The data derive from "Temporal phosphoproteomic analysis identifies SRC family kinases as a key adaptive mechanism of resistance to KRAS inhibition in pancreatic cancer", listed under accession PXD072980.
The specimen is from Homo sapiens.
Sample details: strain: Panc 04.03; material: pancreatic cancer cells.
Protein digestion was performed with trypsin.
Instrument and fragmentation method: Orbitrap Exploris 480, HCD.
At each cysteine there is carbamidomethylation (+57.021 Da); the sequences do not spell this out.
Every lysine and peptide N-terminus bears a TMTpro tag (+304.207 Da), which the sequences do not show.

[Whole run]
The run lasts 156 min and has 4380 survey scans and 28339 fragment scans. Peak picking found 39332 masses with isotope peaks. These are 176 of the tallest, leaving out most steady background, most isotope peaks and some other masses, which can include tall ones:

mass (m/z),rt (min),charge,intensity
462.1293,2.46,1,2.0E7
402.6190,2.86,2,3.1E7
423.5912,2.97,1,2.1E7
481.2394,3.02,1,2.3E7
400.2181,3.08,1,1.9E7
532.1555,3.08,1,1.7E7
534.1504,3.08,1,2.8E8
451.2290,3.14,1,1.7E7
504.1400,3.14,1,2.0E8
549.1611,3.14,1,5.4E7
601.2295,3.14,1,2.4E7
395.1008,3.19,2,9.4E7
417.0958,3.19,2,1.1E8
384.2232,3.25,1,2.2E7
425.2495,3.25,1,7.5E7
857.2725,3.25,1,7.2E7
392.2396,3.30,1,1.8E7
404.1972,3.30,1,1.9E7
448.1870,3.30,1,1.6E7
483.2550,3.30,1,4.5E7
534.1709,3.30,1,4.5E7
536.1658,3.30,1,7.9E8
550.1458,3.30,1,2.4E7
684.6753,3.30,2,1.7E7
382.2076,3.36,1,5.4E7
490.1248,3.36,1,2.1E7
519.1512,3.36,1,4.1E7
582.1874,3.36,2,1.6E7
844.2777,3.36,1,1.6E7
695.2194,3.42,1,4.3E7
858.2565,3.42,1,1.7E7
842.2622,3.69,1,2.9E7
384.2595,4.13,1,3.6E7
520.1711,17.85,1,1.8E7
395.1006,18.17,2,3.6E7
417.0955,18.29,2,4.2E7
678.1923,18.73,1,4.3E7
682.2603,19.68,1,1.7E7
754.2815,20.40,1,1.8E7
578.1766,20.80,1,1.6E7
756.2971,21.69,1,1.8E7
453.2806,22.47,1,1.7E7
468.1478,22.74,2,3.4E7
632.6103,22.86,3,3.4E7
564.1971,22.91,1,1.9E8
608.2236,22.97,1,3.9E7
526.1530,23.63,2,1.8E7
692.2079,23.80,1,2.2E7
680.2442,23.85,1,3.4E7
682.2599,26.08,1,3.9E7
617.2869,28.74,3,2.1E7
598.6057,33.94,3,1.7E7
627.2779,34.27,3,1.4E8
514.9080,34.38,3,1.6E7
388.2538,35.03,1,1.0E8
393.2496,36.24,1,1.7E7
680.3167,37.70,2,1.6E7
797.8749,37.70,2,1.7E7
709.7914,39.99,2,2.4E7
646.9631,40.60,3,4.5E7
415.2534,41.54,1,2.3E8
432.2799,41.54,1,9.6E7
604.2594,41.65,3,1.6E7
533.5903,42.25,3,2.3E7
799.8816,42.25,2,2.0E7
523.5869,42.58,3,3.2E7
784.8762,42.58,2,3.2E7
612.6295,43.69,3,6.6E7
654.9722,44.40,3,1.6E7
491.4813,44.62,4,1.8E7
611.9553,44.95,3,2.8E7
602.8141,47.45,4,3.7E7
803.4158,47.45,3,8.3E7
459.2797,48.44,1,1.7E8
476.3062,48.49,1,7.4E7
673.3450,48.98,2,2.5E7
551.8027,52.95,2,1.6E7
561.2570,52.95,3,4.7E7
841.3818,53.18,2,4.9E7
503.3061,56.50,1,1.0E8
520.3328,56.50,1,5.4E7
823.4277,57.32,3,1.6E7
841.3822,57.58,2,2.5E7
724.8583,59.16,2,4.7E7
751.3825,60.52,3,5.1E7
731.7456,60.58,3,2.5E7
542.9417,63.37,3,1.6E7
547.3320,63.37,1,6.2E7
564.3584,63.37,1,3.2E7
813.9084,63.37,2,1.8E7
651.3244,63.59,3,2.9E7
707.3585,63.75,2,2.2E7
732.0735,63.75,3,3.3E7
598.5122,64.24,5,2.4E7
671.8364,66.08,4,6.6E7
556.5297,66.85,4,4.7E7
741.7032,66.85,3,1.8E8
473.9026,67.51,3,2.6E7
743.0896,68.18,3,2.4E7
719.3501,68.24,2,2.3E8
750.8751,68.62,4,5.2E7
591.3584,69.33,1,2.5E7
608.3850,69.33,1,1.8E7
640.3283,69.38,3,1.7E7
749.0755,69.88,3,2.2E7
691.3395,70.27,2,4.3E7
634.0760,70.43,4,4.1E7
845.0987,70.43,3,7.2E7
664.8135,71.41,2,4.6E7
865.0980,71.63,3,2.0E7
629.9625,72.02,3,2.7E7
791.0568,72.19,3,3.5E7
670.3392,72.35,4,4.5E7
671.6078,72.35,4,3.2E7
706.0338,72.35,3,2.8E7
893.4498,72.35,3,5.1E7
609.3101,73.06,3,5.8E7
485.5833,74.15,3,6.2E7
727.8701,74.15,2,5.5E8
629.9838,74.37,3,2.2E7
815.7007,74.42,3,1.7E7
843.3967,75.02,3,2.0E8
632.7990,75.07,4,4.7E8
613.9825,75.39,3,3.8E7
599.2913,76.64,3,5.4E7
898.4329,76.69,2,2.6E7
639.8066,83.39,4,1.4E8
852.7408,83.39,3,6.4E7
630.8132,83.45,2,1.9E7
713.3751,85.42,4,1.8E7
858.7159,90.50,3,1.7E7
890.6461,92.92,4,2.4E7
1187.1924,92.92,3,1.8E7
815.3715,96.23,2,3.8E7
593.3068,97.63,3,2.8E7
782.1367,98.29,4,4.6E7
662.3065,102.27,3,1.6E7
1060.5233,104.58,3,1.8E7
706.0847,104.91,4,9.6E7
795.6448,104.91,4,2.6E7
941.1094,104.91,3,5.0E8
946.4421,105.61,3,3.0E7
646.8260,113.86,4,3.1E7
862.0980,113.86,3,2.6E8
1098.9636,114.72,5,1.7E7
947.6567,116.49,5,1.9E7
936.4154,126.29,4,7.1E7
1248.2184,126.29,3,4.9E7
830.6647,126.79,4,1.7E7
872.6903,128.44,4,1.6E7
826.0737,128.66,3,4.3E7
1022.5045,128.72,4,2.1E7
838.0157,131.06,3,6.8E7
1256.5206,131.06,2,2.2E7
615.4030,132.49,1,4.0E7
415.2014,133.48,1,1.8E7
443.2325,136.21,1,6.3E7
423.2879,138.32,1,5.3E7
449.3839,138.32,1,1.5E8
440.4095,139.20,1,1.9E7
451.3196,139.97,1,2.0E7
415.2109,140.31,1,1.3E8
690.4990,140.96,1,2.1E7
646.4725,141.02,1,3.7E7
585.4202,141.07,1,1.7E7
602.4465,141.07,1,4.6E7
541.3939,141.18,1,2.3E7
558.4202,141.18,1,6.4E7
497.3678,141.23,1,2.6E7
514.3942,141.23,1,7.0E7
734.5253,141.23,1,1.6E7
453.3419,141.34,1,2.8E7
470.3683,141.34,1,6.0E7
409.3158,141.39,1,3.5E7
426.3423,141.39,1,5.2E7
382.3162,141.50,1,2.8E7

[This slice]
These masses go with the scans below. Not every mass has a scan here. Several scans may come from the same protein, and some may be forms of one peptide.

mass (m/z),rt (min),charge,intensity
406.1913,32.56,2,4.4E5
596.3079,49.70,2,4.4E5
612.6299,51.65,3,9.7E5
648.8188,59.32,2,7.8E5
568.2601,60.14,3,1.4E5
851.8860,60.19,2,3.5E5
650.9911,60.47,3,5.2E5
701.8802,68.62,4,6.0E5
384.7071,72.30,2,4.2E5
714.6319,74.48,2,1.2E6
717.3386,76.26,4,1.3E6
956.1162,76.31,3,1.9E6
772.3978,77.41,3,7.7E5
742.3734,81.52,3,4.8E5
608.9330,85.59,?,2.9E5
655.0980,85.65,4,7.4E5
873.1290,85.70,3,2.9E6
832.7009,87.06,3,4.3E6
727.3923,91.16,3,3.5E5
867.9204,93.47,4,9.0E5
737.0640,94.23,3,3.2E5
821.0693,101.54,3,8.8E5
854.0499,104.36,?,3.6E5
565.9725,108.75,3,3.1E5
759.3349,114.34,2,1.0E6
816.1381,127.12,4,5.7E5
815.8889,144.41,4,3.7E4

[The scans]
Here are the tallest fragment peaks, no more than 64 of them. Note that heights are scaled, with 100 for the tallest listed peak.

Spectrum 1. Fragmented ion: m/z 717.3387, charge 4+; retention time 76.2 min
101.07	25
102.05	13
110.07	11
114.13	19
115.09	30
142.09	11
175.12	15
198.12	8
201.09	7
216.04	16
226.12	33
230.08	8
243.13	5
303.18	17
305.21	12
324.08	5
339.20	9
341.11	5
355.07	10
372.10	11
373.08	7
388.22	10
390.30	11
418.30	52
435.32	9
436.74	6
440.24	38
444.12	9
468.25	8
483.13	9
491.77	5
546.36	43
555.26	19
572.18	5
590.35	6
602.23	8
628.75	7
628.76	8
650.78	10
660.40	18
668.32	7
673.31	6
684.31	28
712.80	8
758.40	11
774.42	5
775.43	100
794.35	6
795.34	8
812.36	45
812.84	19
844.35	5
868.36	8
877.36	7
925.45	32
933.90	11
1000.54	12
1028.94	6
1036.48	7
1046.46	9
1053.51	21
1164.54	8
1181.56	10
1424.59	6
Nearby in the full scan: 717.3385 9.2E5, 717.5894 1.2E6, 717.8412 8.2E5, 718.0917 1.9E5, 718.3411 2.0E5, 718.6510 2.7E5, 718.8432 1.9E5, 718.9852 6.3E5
Assignment: LQNDPQLEAEY[+79.9663]QQLQEDHQR - confident
Source protein: Periplakin (PPL, O60437)
Peak identities:
mz,ion
175.12,y1
303.18,y2
440.24,y3
555.26,y4
684.31,y5
812.36,y6
925.45,y7
1053.51,y8
1181.56,y9
1424.59,y10
712.80,y10^2
812.84,y12^2
877.36,y13^2
933.90,y14^2
1046.46,y16^2
418.30,b1
546.36,b2
660.40,b3
775.43,b4
1000.54,b6
794.35,y6-H2O
795.34,y6-NH3
1036.48,y8-NH3
1164.54,y9-NH3
868.36,y13-H2O^2
758.40,b4-NH3
390.30,a1
198.12,internal-PQ-CO
201.09,internal-EA
226.12,internal-PQ
230.08,internal-ND
243.13,internal-LE
339.20,internal-PQL
355.07,internal-EY[+79.9663]-H2O
372.10,internal-Y[+79.9663]Q
373.08,internal-EY[+79.9663]
444.12,internal-AEY[+79.9663]
468.25,internal-PQLE
572.18,internal-AEY[+79.9663]Q
668.32,internal-PQLEAE
101.07,Imm-Q
102.05,Imm-E
110.07,Imm-H
216.04,Imm-Y(ph)
305.21,intact tag

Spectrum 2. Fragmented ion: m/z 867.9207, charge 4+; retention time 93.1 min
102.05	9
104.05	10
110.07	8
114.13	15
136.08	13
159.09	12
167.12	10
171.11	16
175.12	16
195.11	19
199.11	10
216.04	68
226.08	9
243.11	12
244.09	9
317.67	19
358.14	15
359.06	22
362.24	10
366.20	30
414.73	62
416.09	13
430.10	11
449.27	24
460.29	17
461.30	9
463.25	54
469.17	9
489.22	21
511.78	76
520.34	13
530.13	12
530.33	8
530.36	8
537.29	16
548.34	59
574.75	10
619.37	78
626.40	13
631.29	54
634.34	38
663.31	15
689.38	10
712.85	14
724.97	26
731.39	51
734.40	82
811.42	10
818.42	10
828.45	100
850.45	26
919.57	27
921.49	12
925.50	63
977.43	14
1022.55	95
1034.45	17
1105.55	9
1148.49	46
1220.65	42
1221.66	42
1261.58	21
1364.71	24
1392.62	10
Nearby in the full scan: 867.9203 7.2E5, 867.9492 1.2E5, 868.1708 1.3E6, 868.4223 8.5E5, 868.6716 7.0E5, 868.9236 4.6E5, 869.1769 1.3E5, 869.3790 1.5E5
Assignment: GSVADY[+79.9663]GNLMENQDLLGSPTPPPPPPHQR - confident
Source protein: Dedicator of cytokinesis protein 1 (DOCK1, Q14185)
Peak identities:
mz,ion
175.12,y1
537.29,y4
634.34,y5
317.67,y5^2
731.39,y6
366.20,y6^2
828.45,y7
414.73,y7^2
925.50,y8
463.25,y8^2
1022.55,y9
511.78,y9^2
1220.65,y11
1364.71,y13
362.24,b1
449.27,b2
548.34,b3
619.37,b4
734.40,b5
977.43,b6
1034.45,b7
1148.49,b8
1261.58,b9
1392.62,b10
811.42,y7-NH3
530.33,b3-H2O
520.34,a3
167.12,internal-PP-CO
171.11,internal-VA
195.11,internal-PP
199.11,internal-PT
226.08,internal-EN-H2O
243.11,internal-NQ
244.09,internal-EN
358.14,internal-NQD
359.06,internal-DY[+79.9663]
416.09,internal-DY[+79.9663]G
430.10,internal-ADY[+79.9663]
530.13,internal-DY[+79.9663]GN
102.05,Imm-E
104.05,Imm-M
110.07,Imm-H
136.08,Imm-Y
216.04,Imm-Y(ph)
1221.66,y11 iso1

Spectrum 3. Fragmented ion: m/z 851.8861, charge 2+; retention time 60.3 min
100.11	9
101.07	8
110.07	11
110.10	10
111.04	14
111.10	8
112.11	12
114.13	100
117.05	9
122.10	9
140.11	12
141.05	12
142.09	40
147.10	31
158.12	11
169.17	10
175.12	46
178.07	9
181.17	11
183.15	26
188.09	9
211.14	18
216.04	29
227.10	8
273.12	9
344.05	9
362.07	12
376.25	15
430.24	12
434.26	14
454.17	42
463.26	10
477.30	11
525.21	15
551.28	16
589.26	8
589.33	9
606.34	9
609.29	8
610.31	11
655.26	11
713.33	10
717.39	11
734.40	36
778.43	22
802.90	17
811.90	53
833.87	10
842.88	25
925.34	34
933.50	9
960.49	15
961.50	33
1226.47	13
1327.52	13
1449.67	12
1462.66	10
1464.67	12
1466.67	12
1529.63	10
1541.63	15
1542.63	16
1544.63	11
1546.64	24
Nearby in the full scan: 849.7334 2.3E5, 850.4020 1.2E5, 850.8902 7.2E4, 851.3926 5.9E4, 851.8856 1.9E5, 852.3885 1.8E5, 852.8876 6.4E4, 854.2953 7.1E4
Assignment: ATSVDY[+79.9663]SSFADR - probable
Source protein: Isoform 2 of C2 domain-containing protein 5 (C2CD5, Q86YS7-2)
Peak identities:
mz,ion
175.12,y1
925.34,y7
1226.47,y10
1327.52,y11
376.25,b1
477.30,b2
778.43,b5
273.12,y2-NH3
454.17,y7-H2O^2
655.26,y11-H2O^2
802.90,precursor-H3PO4^2
842.88,precursor-H2O^2
216.04,Imm-Y(ph)

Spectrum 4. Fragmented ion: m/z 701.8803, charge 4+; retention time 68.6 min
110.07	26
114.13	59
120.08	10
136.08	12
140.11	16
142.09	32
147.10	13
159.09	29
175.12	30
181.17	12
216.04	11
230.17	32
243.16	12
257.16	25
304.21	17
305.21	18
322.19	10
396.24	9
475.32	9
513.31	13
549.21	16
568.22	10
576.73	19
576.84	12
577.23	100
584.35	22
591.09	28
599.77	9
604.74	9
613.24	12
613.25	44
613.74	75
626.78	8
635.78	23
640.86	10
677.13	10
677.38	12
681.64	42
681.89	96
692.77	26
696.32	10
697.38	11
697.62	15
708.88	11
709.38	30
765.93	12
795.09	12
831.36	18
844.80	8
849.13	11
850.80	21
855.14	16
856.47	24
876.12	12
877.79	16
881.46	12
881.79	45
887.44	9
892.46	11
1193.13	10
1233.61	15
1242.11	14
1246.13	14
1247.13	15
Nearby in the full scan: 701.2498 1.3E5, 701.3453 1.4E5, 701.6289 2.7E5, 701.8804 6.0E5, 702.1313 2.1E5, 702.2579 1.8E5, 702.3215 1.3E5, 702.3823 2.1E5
Assignment: NGNEKEVKEY[+79.9663]AQVFR as its M+1 isotope - unlikely
Source protein: Catenin alpha-1 (CTNNA1, P35221), if the peptide is right
Peak identities:
mz,ion
175.12,y1
322.19,y2
1193.13,y14^2
640.86,b6^2
795.09,b12^3
677.13,precursor-H3PO4^4
697.38,precursor-NH3^4
120.08,Imm-F
136.08,Imm-Y
216.04,Imm-Y(ph)
305.21,intact tag
677.38,precursor-H3PO4^4 iso1
697.62,precursor-NH3^4 iso1

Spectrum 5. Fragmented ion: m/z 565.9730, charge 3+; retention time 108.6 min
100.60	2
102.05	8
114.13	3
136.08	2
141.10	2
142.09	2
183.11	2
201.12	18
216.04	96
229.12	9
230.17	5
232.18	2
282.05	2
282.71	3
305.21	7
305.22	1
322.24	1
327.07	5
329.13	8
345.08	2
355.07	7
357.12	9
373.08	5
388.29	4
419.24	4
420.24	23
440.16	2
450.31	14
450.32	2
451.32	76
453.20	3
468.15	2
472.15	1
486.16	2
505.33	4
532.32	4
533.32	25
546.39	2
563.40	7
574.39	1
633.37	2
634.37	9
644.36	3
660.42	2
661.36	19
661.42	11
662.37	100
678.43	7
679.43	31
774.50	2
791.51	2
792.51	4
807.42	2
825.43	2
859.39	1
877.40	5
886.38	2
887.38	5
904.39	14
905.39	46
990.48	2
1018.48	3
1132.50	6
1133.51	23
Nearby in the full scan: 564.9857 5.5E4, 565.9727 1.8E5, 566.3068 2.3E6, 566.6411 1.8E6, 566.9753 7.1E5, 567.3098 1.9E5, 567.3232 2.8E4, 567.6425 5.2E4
Assignment: Y[+79.9663]PCVLDLK - confident
Source protein: Inositol hexakisphosphate kinase 1 (IP6K1, Q92551)
Peak identities:
mz,ion
451.32,y1
282.71,y2^2
679.43,y3
792.51,y4
904.39,b4
1132.50,b6
546.39,y2-H2O
661.42,y3-H2O
774.50,y4-H2O
886.38,b4-H2O
136.08,Imm-Y
216.04,Imm-Y(ph)
305.21,intact tag

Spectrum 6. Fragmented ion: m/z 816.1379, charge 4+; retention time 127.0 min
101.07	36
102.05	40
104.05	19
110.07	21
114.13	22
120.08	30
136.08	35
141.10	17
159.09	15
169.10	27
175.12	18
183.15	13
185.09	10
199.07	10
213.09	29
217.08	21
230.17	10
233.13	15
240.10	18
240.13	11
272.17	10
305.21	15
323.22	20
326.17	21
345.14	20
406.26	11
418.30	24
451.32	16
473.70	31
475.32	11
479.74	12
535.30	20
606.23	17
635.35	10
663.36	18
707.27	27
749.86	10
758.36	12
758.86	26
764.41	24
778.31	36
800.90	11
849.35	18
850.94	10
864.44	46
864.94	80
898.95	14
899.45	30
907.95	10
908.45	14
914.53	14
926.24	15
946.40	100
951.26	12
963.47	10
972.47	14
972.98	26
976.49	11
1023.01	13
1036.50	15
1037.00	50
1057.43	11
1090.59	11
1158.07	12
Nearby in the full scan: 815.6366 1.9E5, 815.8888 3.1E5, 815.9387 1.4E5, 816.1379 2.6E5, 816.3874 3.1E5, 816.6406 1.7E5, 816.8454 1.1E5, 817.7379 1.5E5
Assignment: LGPGGLDDRY[+79.9663]SLVSEQLEPAATSTY[+79.9663]R as its M+2 isotope - confident
Source protein: Plakophilin-3 (PKP3, Q9Y446)
Peak identities:
mz,ion
175.12,y1
606.23,y4
707.27,y5
778.31,y6
849.35,y7
946.40,y8
473.70,y8^2
418.30,b1
475.32,b2
914.53,b7
758.36,b11^2
864.44,b13^2
907.95,b14^2
972.47,b15^2
1036.50,b16^2
1057.43,y9-H2O
898.95,b14-H2O^2
963.47,b15-H2O^2
240.13,internal-PAA
345.14,internal-SEQ
101.07,Imm-Q
102.05,Imm-E
136.08,Imm-Y
305.21,intact tag
758.86,b11^2 iso1
864.94,b13^2 iso1
899.45,b14-H2O^2 iso1
908.45,b14^2 iso1
972.98,b15^2 iso1
1037.00,b16^2 iso1

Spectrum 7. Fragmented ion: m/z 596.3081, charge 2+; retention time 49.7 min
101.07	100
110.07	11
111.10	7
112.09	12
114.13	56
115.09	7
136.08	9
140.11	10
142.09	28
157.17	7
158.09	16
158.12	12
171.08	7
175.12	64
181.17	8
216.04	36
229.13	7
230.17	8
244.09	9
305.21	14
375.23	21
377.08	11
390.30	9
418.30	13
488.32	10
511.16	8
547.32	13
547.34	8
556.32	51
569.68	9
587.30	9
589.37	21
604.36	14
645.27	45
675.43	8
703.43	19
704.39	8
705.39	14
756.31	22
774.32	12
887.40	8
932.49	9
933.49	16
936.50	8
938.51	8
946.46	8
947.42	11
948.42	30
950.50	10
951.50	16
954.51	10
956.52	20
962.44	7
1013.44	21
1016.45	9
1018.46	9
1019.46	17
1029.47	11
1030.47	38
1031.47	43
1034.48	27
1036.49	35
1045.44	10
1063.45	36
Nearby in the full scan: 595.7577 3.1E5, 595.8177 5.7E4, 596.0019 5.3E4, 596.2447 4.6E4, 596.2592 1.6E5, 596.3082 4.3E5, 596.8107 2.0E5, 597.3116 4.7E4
Assignment: IEGVY[+79.9663]AR - confident
Source protein: Large ribosomal subunit protein eL33 (RPL35A, P18077)
Peak identities:
mz,ion
175.12,y1
645.27,y5
774.32,y6
418.30,b1
547.34,b2
604.36,b3
703.43,b4
946.46,b5
158.09,y1-NH3
229.13,y2-NH3
756.31,y6-H2O
390.30,a1
675.43,a4
547.32,precursor-H3PO4^2
587.30,precursor-H2O^2
112.09,Imm-R-NH3
136.08,Imm-Y
216.04,Imm-Y(ph)
305.21,intact tag

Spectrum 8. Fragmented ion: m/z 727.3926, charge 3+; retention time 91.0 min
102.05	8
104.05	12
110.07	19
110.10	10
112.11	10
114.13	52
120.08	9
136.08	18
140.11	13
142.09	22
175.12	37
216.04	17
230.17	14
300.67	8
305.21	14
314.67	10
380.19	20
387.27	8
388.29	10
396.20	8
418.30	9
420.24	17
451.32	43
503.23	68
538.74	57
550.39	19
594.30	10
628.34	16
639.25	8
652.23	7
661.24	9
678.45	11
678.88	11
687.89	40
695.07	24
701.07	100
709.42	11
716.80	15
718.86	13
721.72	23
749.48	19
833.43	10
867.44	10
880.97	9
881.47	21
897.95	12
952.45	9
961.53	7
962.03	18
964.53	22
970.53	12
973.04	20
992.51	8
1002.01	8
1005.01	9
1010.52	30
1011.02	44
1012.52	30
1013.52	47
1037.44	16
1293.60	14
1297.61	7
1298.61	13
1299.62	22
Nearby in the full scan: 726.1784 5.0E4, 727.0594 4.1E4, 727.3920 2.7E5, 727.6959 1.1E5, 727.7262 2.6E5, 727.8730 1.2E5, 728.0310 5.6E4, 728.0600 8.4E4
Assignment: DGGQEY[+79.9663]VVKEVLR - probable
Source protein: Periplakin (PPL, O60437)
Peak identities:
mz,ion
175.12,y1
387.27,y3
880.97,y12^2
420.24,b1
721.72,precursor-NH3^3
102.05,Imm-E
136.08,Imm-Y
216.04,Imm-Y(ph)
305.21,intact tag

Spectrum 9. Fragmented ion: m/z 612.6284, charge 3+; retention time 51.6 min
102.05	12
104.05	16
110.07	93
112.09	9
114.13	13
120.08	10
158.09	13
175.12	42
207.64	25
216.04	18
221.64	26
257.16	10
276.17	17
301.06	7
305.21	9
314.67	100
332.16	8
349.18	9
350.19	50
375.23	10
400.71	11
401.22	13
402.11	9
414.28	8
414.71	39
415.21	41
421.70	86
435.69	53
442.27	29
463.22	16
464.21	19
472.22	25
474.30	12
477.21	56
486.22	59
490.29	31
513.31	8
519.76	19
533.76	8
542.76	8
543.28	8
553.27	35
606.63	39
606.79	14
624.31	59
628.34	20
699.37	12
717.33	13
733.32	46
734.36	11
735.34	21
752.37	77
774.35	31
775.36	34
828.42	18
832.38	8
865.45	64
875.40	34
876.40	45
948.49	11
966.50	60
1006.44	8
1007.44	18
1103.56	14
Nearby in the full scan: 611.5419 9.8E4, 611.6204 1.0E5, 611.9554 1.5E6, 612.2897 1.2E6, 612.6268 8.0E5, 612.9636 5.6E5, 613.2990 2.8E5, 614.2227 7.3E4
Assignment: GQY[+79.9663]HTLQAGFSSR - confident
Source protein: Plakophilin-3 (PKP3, Q9Y446)
Peak identities:
mz,ion
175.12,y1
349.18,y3
553.27,y5
624.31,y6
752.37,y7
865.45,y8
966.50,y9
1103.56,y10
490.29,b2
733.32,b3
435.69,b4^2
486.22,b5^2
542.76,b6^2
606.79,b7^2
158.09,y1-NH3
332.16,y3-NH3
734.36,y7-H2O
735.34,y7-NH3
948.49,y9-H2O
543.28,y10-H2O^2
477.21,b5-H2O^2
533.76,b6-H2O^2
606.63,precursor-H2O^3
110.07,Imm-H
112.09,Imm-R-NH3
120.08,Imm-F
216.04,Imm-Y(ph)
305.21,intact tag

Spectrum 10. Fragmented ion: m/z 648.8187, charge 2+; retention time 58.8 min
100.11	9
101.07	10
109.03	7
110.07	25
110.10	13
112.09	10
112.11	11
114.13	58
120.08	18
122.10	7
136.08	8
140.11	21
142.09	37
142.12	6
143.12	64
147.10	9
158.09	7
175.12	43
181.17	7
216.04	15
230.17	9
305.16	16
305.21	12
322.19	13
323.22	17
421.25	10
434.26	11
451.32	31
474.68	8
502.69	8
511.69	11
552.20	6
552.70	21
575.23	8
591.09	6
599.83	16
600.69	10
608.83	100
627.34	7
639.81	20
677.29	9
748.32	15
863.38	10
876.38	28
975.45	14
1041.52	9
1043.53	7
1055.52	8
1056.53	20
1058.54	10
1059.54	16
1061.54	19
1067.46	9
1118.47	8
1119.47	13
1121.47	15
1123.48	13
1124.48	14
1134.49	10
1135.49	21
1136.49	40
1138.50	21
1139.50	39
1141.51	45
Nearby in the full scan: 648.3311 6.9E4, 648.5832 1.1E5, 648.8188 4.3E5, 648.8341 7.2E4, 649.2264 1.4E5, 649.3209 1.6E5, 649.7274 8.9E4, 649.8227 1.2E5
Assignment: EY[+79.9663]AQVFR - confident
Source protein: Catenin alpha-1 (CTNNA1, P35221) (or a close relative)
Peak identities:
mz,ion
175.12,y1
322.19,y2
421.25,y3
863.38,y6
434.26,b1
677.29,b2
748.32,b3
876.38,b4
975.45,b5
158.09,y1-NH3
305.16,y2-NH3
599.83,precursor-H3PO4^2
639.81,precursor-H2O^2
101.07,Imm-Q
112.09,Imm-R-NH3
120.08,Imm-F
136.08,Imm-Y
216.04,Imm-Y(ph)
305.21,intact tag

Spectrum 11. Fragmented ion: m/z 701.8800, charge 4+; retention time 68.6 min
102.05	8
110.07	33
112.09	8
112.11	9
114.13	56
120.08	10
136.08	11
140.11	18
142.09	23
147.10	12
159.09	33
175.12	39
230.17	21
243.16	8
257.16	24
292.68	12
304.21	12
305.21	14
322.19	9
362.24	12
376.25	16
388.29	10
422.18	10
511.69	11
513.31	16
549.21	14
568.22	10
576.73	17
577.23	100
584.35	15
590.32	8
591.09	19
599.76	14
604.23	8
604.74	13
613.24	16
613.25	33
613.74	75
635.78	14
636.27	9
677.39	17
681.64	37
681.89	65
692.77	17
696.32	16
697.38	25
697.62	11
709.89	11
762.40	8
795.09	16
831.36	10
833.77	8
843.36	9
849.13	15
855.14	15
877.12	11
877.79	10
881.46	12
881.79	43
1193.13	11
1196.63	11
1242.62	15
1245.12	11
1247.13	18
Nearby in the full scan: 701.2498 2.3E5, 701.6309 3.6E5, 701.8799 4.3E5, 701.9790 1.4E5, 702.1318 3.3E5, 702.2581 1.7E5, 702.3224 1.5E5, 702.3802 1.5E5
Assignment: NGNEKEVKEY[+79.9663]AQVFR as its M+1 isotope - possible
Source protein: Catenin alpha-1 (CTNNA1, P35221), if the peptide is right
Peak identities:
mz,ion
175.12,y1
322.19,y2
762.40,y9^2
1193.13,y14^2
590.32,b3
795.09,b12^3
697.38,precursor-NH3^4
102.05,Imm-E
112.09,Imm-R-NH3
120.08,Imm-F
136.08,Imm-Y
305.21,intact tag
697.62,precursor-NH3^4 iso1

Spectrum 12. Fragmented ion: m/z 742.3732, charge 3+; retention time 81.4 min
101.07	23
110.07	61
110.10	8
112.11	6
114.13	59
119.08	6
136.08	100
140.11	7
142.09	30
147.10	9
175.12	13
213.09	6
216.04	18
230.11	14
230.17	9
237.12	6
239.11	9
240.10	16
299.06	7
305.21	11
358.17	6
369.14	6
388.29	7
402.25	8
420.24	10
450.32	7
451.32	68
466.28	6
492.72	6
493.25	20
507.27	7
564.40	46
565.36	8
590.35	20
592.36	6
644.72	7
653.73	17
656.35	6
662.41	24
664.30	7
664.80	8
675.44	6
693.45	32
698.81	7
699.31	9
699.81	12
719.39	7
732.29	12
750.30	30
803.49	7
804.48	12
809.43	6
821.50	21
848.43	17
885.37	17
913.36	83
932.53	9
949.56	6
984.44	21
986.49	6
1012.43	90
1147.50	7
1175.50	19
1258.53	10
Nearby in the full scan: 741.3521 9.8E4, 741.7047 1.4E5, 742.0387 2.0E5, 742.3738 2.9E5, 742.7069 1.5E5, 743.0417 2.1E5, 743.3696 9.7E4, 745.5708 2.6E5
Assignment: DSY[+79.9663]YVYTQQELK - confident
Source protein: Dedicator of cytokinesis protein 5 (DOCK5, Q9H7D0)
Peak identities:
mz,ion
451.32,y1
564.40,y2
693.45,y3
821.50,y4
949.56,y5
420.24,b1
507.27,b2
750.30,b3
913.36,b4
1012.43,b5
1175.50,b6
675.44,y3-H2O
803.49,y4-H2O
804.48,y4-NH3
402.25,y4-H2O^2
932.53,y5-NH3
466.28,y5-H2O^2
732.29,b3-H2O
1258.53,b7-H2O
885.37,a4
984.44,a5
1147.50,a6
230.11,internal-TQ
358.17,internal-TQQ
101.07,Imm-Q
136.08,Imm-Y
216.04,Imm-Y(ph)
305.21,intact tag

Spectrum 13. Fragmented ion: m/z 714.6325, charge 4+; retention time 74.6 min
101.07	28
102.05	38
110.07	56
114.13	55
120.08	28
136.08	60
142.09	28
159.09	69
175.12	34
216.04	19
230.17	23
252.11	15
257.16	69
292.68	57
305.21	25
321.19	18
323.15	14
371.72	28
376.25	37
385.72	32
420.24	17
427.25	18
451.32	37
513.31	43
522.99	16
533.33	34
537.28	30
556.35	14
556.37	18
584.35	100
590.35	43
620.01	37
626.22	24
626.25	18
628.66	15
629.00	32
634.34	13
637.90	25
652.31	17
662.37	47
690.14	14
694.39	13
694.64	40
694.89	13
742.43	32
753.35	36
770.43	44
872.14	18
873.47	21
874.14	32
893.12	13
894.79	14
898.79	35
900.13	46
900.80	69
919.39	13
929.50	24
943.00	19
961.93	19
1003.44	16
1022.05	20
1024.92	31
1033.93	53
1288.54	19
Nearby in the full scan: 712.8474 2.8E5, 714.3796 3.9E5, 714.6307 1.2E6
Assignment: not identified

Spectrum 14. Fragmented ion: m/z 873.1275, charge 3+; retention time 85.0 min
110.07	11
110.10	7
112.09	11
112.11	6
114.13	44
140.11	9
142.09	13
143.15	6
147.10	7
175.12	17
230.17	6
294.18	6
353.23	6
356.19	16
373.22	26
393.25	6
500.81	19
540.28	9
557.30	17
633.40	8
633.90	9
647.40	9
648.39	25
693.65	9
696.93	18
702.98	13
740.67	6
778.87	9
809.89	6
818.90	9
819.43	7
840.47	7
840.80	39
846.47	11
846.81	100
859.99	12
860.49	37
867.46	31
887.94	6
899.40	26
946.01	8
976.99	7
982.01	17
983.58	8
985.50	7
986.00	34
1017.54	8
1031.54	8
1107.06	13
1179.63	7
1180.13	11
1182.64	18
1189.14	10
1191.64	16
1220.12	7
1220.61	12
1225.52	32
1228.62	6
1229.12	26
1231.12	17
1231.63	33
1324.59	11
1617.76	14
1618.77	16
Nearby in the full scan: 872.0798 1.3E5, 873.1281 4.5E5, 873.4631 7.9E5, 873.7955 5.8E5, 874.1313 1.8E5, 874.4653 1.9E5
Assignment: TLEPVRPPVVPNDY[+79.9663]VPSPTR - probable
Source protein: Abl interactor 2 (ABI2, Q9NYB9)
Peak identities:
mz,ion
175.12,y1
373.22,y3
557.30,y5
899.40,y7
1225.52,y10
1324.59,y11
1617.76,y14
985.50,y17^2
648.39,b3
500.81,b6^2
647.40,b9^2
696.93,b10^2
859.99,b13^2
356.19,y3-NH3
540.28,y5-NH3
976.99,y17-NH3^2
983.58,b6-NH3
840.47,precursor-H3PO4^3
867.46,precursor-NH3^3
294.18,internal-PPV
353.23,internal-PVR
393.25,internal-PPVV
112.09,Imm-R-NH3
1618.77,y14 iso1

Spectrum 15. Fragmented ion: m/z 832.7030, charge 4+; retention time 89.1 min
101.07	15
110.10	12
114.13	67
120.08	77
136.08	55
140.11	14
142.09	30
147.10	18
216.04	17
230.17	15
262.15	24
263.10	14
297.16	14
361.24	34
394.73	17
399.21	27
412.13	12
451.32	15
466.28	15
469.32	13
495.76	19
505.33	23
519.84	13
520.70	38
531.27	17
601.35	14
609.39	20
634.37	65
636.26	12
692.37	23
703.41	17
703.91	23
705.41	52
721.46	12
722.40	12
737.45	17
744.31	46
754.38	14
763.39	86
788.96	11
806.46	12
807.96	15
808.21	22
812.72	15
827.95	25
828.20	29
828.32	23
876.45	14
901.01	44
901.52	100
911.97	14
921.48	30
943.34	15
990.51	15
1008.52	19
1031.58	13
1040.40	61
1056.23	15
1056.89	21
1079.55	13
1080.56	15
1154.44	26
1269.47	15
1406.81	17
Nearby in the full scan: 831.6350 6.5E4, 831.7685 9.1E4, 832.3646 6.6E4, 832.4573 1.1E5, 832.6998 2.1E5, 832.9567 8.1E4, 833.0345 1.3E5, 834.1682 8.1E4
Assignment: KTVTY[+79.9663]EDPQ[+0.9840]AVGGLASALDNRK as its M+1 isotope - possible
Source protein: TOM1-like protein 2 (TOM1L2, Q6ZVM7), if the peptide is right
Peak identities:
mz,ion
451.32,y1
721.46,y3
361.24,y3^2
703.41,y11^2
901.52,y15^2
601.35,y15^3
469.32,b3^2
519.84,b4^2
763.39,b7^2
754.38,b7-H2O^2
807.96,precursor-H3PO4^4
827.95,precursor-H2O^4
828.20,precursor-NH3^4
136.08,Imm-Y
216.04,Imm-Y(ph)
703.91,y11^2 iso1
808.21,precursor-H3PO4^4 iso1

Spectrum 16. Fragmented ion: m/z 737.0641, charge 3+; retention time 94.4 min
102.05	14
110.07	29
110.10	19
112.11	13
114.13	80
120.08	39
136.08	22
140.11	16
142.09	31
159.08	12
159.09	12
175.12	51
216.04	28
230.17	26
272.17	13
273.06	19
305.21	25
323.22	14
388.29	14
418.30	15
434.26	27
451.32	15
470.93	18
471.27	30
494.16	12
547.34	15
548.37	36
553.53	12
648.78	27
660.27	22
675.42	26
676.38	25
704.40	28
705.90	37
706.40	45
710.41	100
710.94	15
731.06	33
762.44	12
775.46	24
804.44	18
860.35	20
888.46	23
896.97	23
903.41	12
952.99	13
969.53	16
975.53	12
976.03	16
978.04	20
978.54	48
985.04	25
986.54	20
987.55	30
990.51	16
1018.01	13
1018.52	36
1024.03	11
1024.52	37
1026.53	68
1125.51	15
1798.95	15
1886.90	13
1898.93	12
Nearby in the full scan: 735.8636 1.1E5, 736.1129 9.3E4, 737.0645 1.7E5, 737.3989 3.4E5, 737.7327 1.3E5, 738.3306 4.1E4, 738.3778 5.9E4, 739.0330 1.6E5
Assignment: ELEQLKAEY[+79.9663]LER - confident
Source protein: TBC1 domain family member 2A (TBC1D2, Q9BYX2)
Peak identities:
mz,ion
175.12,y1
660.27,y4
860.35,y6
888.46,y11^2
434.26,b1
547.34,b2
676.38,b3
804.44,b4
675.42,b6^2
710.94,b7^2
775.46,b8^2
896.97,b9^2
704.40,precursor-H3PO4^3
731.06,precursor-H2O^3
102.05,Imm-E
136.08,Imm-Y
216.04,Imm-Y(ph)
305.21,intact tag

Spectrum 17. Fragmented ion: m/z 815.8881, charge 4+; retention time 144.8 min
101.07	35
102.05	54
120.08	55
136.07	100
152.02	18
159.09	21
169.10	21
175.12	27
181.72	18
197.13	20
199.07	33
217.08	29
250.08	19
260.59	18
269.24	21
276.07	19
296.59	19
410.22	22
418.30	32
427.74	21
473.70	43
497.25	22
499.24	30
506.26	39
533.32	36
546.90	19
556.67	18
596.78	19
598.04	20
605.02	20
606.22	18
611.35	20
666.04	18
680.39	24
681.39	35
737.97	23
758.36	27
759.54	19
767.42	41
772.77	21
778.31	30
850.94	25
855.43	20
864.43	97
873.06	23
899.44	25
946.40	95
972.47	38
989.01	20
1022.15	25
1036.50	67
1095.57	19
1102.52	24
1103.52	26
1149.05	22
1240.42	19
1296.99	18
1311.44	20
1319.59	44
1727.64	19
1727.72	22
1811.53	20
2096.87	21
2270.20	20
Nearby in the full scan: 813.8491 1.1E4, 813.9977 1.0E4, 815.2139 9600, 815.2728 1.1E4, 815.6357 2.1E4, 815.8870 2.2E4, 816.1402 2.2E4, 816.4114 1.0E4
Assignment: LGPGGLDDRY[+79.9663]SLVSEQLEPAATSTY[+79.9663]R as its M+1 isotope - probable
Source protein: Plakophilin-3 (PKP3, Q9Y446)
Peak identities:
mz,ion
175.12,y1
606.22,y4
778.31,y6
946.40,y8
473.70,y8^2
418.30,b1
758.36,b11^2
864.43,b13^2
972.47,b15^2
1036.50,b16^2
855.43,b13-H2O^2
1149.05,b18-NH3^2
101.07,Imm-Q
102.05,Imm-E
136.07,Imm-Y

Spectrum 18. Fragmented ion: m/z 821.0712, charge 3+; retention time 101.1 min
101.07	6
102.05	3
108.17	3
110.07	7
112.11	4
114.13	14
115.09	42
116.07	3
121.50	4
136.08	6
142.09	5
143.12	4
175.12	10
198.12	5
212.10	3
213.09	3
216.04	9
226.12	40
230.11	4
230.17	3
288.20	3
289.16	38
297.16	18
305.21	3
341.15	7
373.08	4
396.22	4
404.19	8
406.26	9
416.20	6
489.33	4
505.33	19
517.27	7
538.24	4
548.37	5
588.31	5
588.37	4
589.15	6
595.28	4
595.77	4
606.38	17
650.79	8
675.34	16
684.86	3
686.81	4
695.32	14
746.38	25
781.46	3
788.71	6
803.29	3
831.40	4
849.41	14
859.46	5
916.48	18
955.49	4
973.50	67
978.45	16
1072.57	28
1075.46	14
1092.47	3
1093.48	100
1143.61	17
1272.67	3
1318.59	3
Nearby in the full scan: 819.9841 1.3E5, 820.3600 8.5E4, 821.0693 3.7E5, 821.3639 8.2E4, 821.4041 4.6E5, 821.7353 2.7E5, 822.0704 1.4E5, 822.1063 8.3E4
Assignment: TVTY[+79.9663]EDPQAVGGLASALDNR - confident
Source protein: TOM1-like protein 2 (TOM1L2, Q6ZVM7)
Peak identities:
mz,ion
175.12,y1
289.16,y2
404.19,y3
517.27,y4
588.31,y5
675.34,y6
746.38,y7
859.46,y8
916.48,y9
973.50,y10
1072.57,y11
1143.61,y12
684.86,y14^2
406.26,b1
505.33,b2
606.38,b3
849.41,b4
978.45,b5
1093.48,b6
1318.59,b8
955.49,y10-H2O
588.37,b3-H2O
831.40,b4-H2O
1075.46,b6-H2O
198.12,internal-PQ-CO
212.10,internal-ASA-H2O
213.09,internal-DP
226.12,internal-PQ
230.11,internal-ASA
297.16,internal-PQA
341.15,internal-DPQ
373.08,internal-Y[+79.9663]E
396.22,internal-PQAV
589.15,internal-TY[+79.9663]ED
101.07,Imm-Q
102.05,Imm-E
136.08,Imm-Y
216.04,Imm-Y(ph)
305.21,intact tag

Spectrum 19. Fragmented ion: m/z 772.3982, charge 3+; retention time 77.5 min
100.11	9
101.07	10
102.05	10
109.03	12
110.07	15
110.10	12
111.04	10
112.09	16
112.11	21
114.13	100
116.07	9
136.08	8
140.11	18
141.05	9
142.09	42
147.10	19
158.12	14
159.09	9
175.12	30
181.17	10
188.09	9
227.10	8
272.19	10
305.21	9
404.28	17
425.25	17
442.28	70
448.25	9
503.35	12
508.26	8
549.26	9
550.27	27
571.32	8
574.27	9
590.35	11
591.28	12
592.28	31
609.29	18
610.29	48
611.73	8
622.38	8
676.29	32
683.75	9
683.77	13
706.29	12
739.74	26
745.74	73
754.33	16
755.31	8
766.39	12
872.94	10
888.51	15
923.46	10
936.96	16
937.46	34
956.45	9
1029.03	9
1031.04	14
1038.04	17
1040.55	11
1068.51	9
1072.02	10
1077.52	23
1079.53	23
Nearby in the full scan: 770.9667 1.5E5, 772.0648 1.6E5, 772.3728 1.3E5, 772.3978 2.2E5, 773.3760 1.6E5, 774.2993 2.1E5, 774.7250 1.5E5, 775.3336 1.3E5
Assignment: VVQQEVVRY[+79.9663]EEEPGLR as its M+1 isotope - probable
Source protein: Periplakin (PPL, O60437)
Peak identities:
mz,ion
175.12,y1
442.28,y4
571.32,y5
404.28,b1
503.35,b2
888.51,b5
936.96,b12^2
425.25,y4-NH3
766.39,precursor-NH3^3
101.07,Imm-Q
102.05,Imm-E
112.09,Imm-R-NH3
136.08,Imm-Y
305.21,intact tag
937.46,b12^2 iso1

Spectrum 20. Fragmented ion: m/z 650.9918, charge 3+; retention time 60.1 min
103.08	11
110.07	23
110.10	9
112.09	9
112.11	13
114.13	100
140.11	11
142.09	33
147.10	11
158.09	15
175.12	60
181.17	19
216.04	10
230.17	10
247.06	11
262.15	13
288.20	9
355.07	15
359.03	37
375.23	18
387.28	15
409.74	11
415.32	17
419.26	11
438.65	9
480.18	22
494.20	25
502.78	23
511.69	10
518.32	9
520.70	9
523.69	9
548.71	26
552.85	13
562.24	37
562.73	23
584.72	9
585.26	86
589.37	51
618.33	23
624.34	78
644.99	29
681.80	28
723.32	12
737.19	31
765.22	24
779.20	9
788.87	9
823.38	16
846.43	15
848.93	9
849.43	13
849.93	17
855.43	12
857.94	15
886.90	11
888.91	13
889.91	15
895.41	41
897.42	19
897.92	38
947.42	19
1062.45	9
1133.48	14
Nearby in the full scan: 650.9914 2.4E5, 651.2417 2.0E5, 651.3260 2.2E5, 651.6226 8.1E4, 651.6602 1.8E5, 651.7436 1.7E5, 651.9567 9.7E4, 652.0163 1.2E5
Assignment: GGVGSRADY[+79.9663]DTLSLR - confident
Source protein: Plakophilin-3 (PKP3, Q9Y446)
Peak identities:
mz,ion
175.12,y1
288.20,y2
375.23,y3
589.37,y5
947.42,y7
1062.45,y8
1133.48,y9
419.26,b2
518.32,b3
409.74,b6^2
502.78,b8^2
681.80,b10^2
788.87,b12^2
158.09,y1-NH3
723.32,b11-H2O^2
823.38,b13-H2O^2
618.33,precursor-H3PO4^3
644.99,precursor-H2O^3
112.09,Imm-R-NH3
216.04,Imm-Y(ph)

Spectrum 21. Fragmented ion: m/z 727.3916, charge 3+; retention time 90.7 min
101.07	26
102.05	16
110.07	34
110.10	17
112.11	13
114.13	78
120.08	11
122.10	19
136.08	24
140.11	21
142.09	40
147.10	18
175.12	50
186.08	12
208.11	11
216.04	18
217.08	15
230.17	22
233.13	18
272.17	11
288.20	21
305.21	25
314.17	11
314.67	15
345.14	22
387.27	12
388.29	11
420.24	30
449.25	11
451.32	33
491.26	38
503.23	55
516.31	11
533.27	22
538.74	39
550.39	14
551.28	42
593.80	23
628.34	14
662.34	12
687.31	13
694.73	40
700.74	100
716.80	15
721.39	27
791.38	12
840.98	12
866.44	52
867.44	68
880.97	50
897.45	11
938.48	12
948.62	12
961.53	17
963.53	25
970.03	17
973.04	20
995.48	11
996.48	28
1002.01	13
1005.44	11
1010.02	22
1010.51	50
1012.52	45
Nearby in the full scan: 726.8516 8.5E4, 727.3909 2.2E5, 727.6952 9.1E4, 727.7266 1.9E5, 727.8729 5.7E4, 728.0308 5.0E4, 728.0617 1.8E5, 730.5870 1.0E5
Same precursor as scan 8 and at about the same time. The peaks in common include that scan's b1, y1, y3 and y12^2.
Assignment: DGGQEY[+79.9663]VVKEVLR - confident
Source protein: Periplakin (PPL, O60437)
Peak identities:
mz,ion
175.12,y1
288.20,y2
387.27,y3
516.31,y4
948.62,y5
880.97,y12^2
420.24,b1
662.34,b4
791.38,b5
897.45,b10^2
938.48,b11-NH3^2
694.73,precursor-H3PO4^3
721.39,precursor-H2O^3
101.07,Imm-Q
102.05,Imm-E
136.08,Imm-Y
216.04,Imm-Y(ph)
305.21,intact tag

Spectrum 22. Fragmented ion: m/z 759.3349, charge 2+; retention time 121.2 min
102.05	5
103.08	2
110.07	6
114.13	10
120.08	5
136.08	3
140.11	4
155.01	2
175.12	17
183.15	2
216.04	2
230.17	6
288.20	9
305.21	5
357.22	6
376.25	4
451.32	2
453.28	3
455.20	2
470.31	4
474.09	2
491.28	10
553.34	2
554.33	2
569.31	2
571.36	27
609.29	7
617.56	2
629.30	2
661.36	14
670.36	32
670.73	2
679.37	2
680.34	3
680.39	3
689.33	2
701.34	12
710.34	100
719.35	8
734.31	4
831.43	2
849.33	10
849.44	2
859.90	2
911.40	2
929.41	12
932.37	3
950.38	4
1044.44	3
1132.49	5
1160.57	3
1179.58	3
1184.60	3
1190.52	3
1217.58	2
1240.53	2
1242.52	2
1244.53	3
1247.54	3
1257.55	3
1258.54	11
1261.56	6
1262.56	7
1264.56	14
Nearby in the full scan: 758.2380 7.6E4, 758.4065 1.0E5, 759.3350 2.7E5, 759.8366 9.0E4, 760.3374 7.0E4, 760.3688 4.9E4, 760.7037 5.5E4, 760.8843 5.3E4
Assignment: ADY[+79.9663]DTLS[+79.9663]LR - confident
Source protein: Plakophilin-3 (PKP3, Q9Y446)
Peak identities:
mz,ion
175.12,y1
288.20,y2
455.20,y3
376.25,b1
491.28,b2
734.31,b3
849.33,b4
950.38,b5
357.22,y3-H3PO4
470.31,y4-H3PO4
571.36,y5-H3PO4
929.41,y7-H3PO4
1044.44,y8-H3PO4
932.37,b5-H2O
1132.49,b7-H3PO4
710.34,precursor-H3PO4^2
474.09,internal-DY[+79.9663]D
136.08,Imm-Y
216.04,Imm-Y(ph)
305.21,intact tag

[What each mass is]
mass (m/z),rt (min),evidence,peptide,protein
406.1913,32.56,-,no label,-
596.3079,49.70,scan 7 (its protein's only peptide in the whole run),IEGVY[+79.9663]AR,RPL35A (rests on one peptide)
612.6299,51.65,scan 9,GQY[+79.9663]HTLQAGFSSR,PKP3
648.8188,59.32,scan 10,EY[+79.9663]AQVFR,CTNNA1 (or a close relative)
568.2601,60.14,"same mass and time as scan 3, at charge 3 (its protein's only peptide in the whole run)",ATSVDY[+79.9663]SSFADR,C2CD5 (rests on one peptide)
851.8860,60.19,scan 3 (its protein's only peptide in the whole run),ATSVDY[+79.9663]SSFADR,C2CD5 (rests on one peptide)
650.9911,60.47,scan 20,GGVGSRADY[+79.9663]DTLSLR,PKP3
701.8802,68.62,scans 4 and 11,NGNEKEVKEY[+79.9663]AQVFR as its M+1 isotope (only a guess),"CTNNA1, if the peptide is right"
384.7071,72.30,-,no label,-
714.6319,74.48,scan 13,no label,-
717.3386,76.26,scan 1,LQNDPQLEAEY[+79.9663]QQLQEDHQR,PPL
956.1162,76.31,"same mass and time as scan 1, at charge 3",LQNDPQLEAEY[+79.9663]QQLQEDHQR,PPL
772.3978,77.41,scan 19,VVQQEVVRY[+79.9663]EEEPGLR as its M+1 isotope,PPL
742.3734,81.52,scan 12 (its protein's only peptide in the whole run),DSY[+79.9663]YVYTQQELK,DOCK5 (rests on one peptide)
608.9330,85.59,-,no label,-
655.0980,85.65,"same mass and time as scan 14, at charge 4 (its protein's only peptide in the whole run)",TLEPVRPPVVPNDY[+79.9663]VPSPTR,ABI2 (rests on one peptide)
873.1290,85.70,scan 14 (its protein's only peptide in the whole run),TLEPVRPPVVPNDY[+79.9663]VPSPTR,ABI2 (rests on one peptide)
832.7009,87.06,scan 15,KTVTY[+79.9663]EDPQ[+0.9840]AVGGLASALDNRK as its M+1 isotope (only a guess),"TOM1L2, if the peptide is right"
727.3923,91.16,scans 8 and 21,DGGQEY[+79.9663]VVKEVLR,PPL
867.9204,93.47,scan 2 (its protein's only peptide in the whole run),GSVADY[+79.9663]GNLMENQDLLGSPTPPPPPPHQR,DOCK1 (rests on one peptide)
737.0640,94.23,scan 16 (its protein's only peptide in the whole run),ELEQLKAEY[+79.9663]LER,TBC1D2 (rests on one peptide)
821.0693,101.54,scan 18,TVTY[+79.9663]EDPQAVGGLASALDNR,TOM1L2
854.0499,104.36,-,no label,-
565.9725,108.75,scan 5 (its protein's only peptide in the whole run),Y[+79.9663]PCVLDLK,IP6K1 (rests on one peptide)
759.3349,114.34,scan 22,ADY[+79.9663]DTLS[+79.9663]LR,PKP3
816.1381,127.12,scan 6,LGPGGLDDRY[+79.9663]SLVSEQLEPAATSTY[+79.9663]R as its M+2 isotope,PKP3
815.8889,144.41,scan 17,LGPGGLDDRY[+79.9663]SLVSEQLEPAATSTY[+79.9663]R as its M+1 isotope,PKP3

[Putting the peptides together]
- Scans 1, 8, 19 and 21: 3 peptides of Periplakin (PPL, O60437). These scans cover residues 987-999, 1060-1079 and 1350-1365 of its 1756 residues.
- Scans 6, 9, 17, 20 and 22: 4 peptides of Plakophilin-3 (PKP3, Q9Y446). These scans cover residues 82-94, 168-182 and 186-211 of its 797 residues.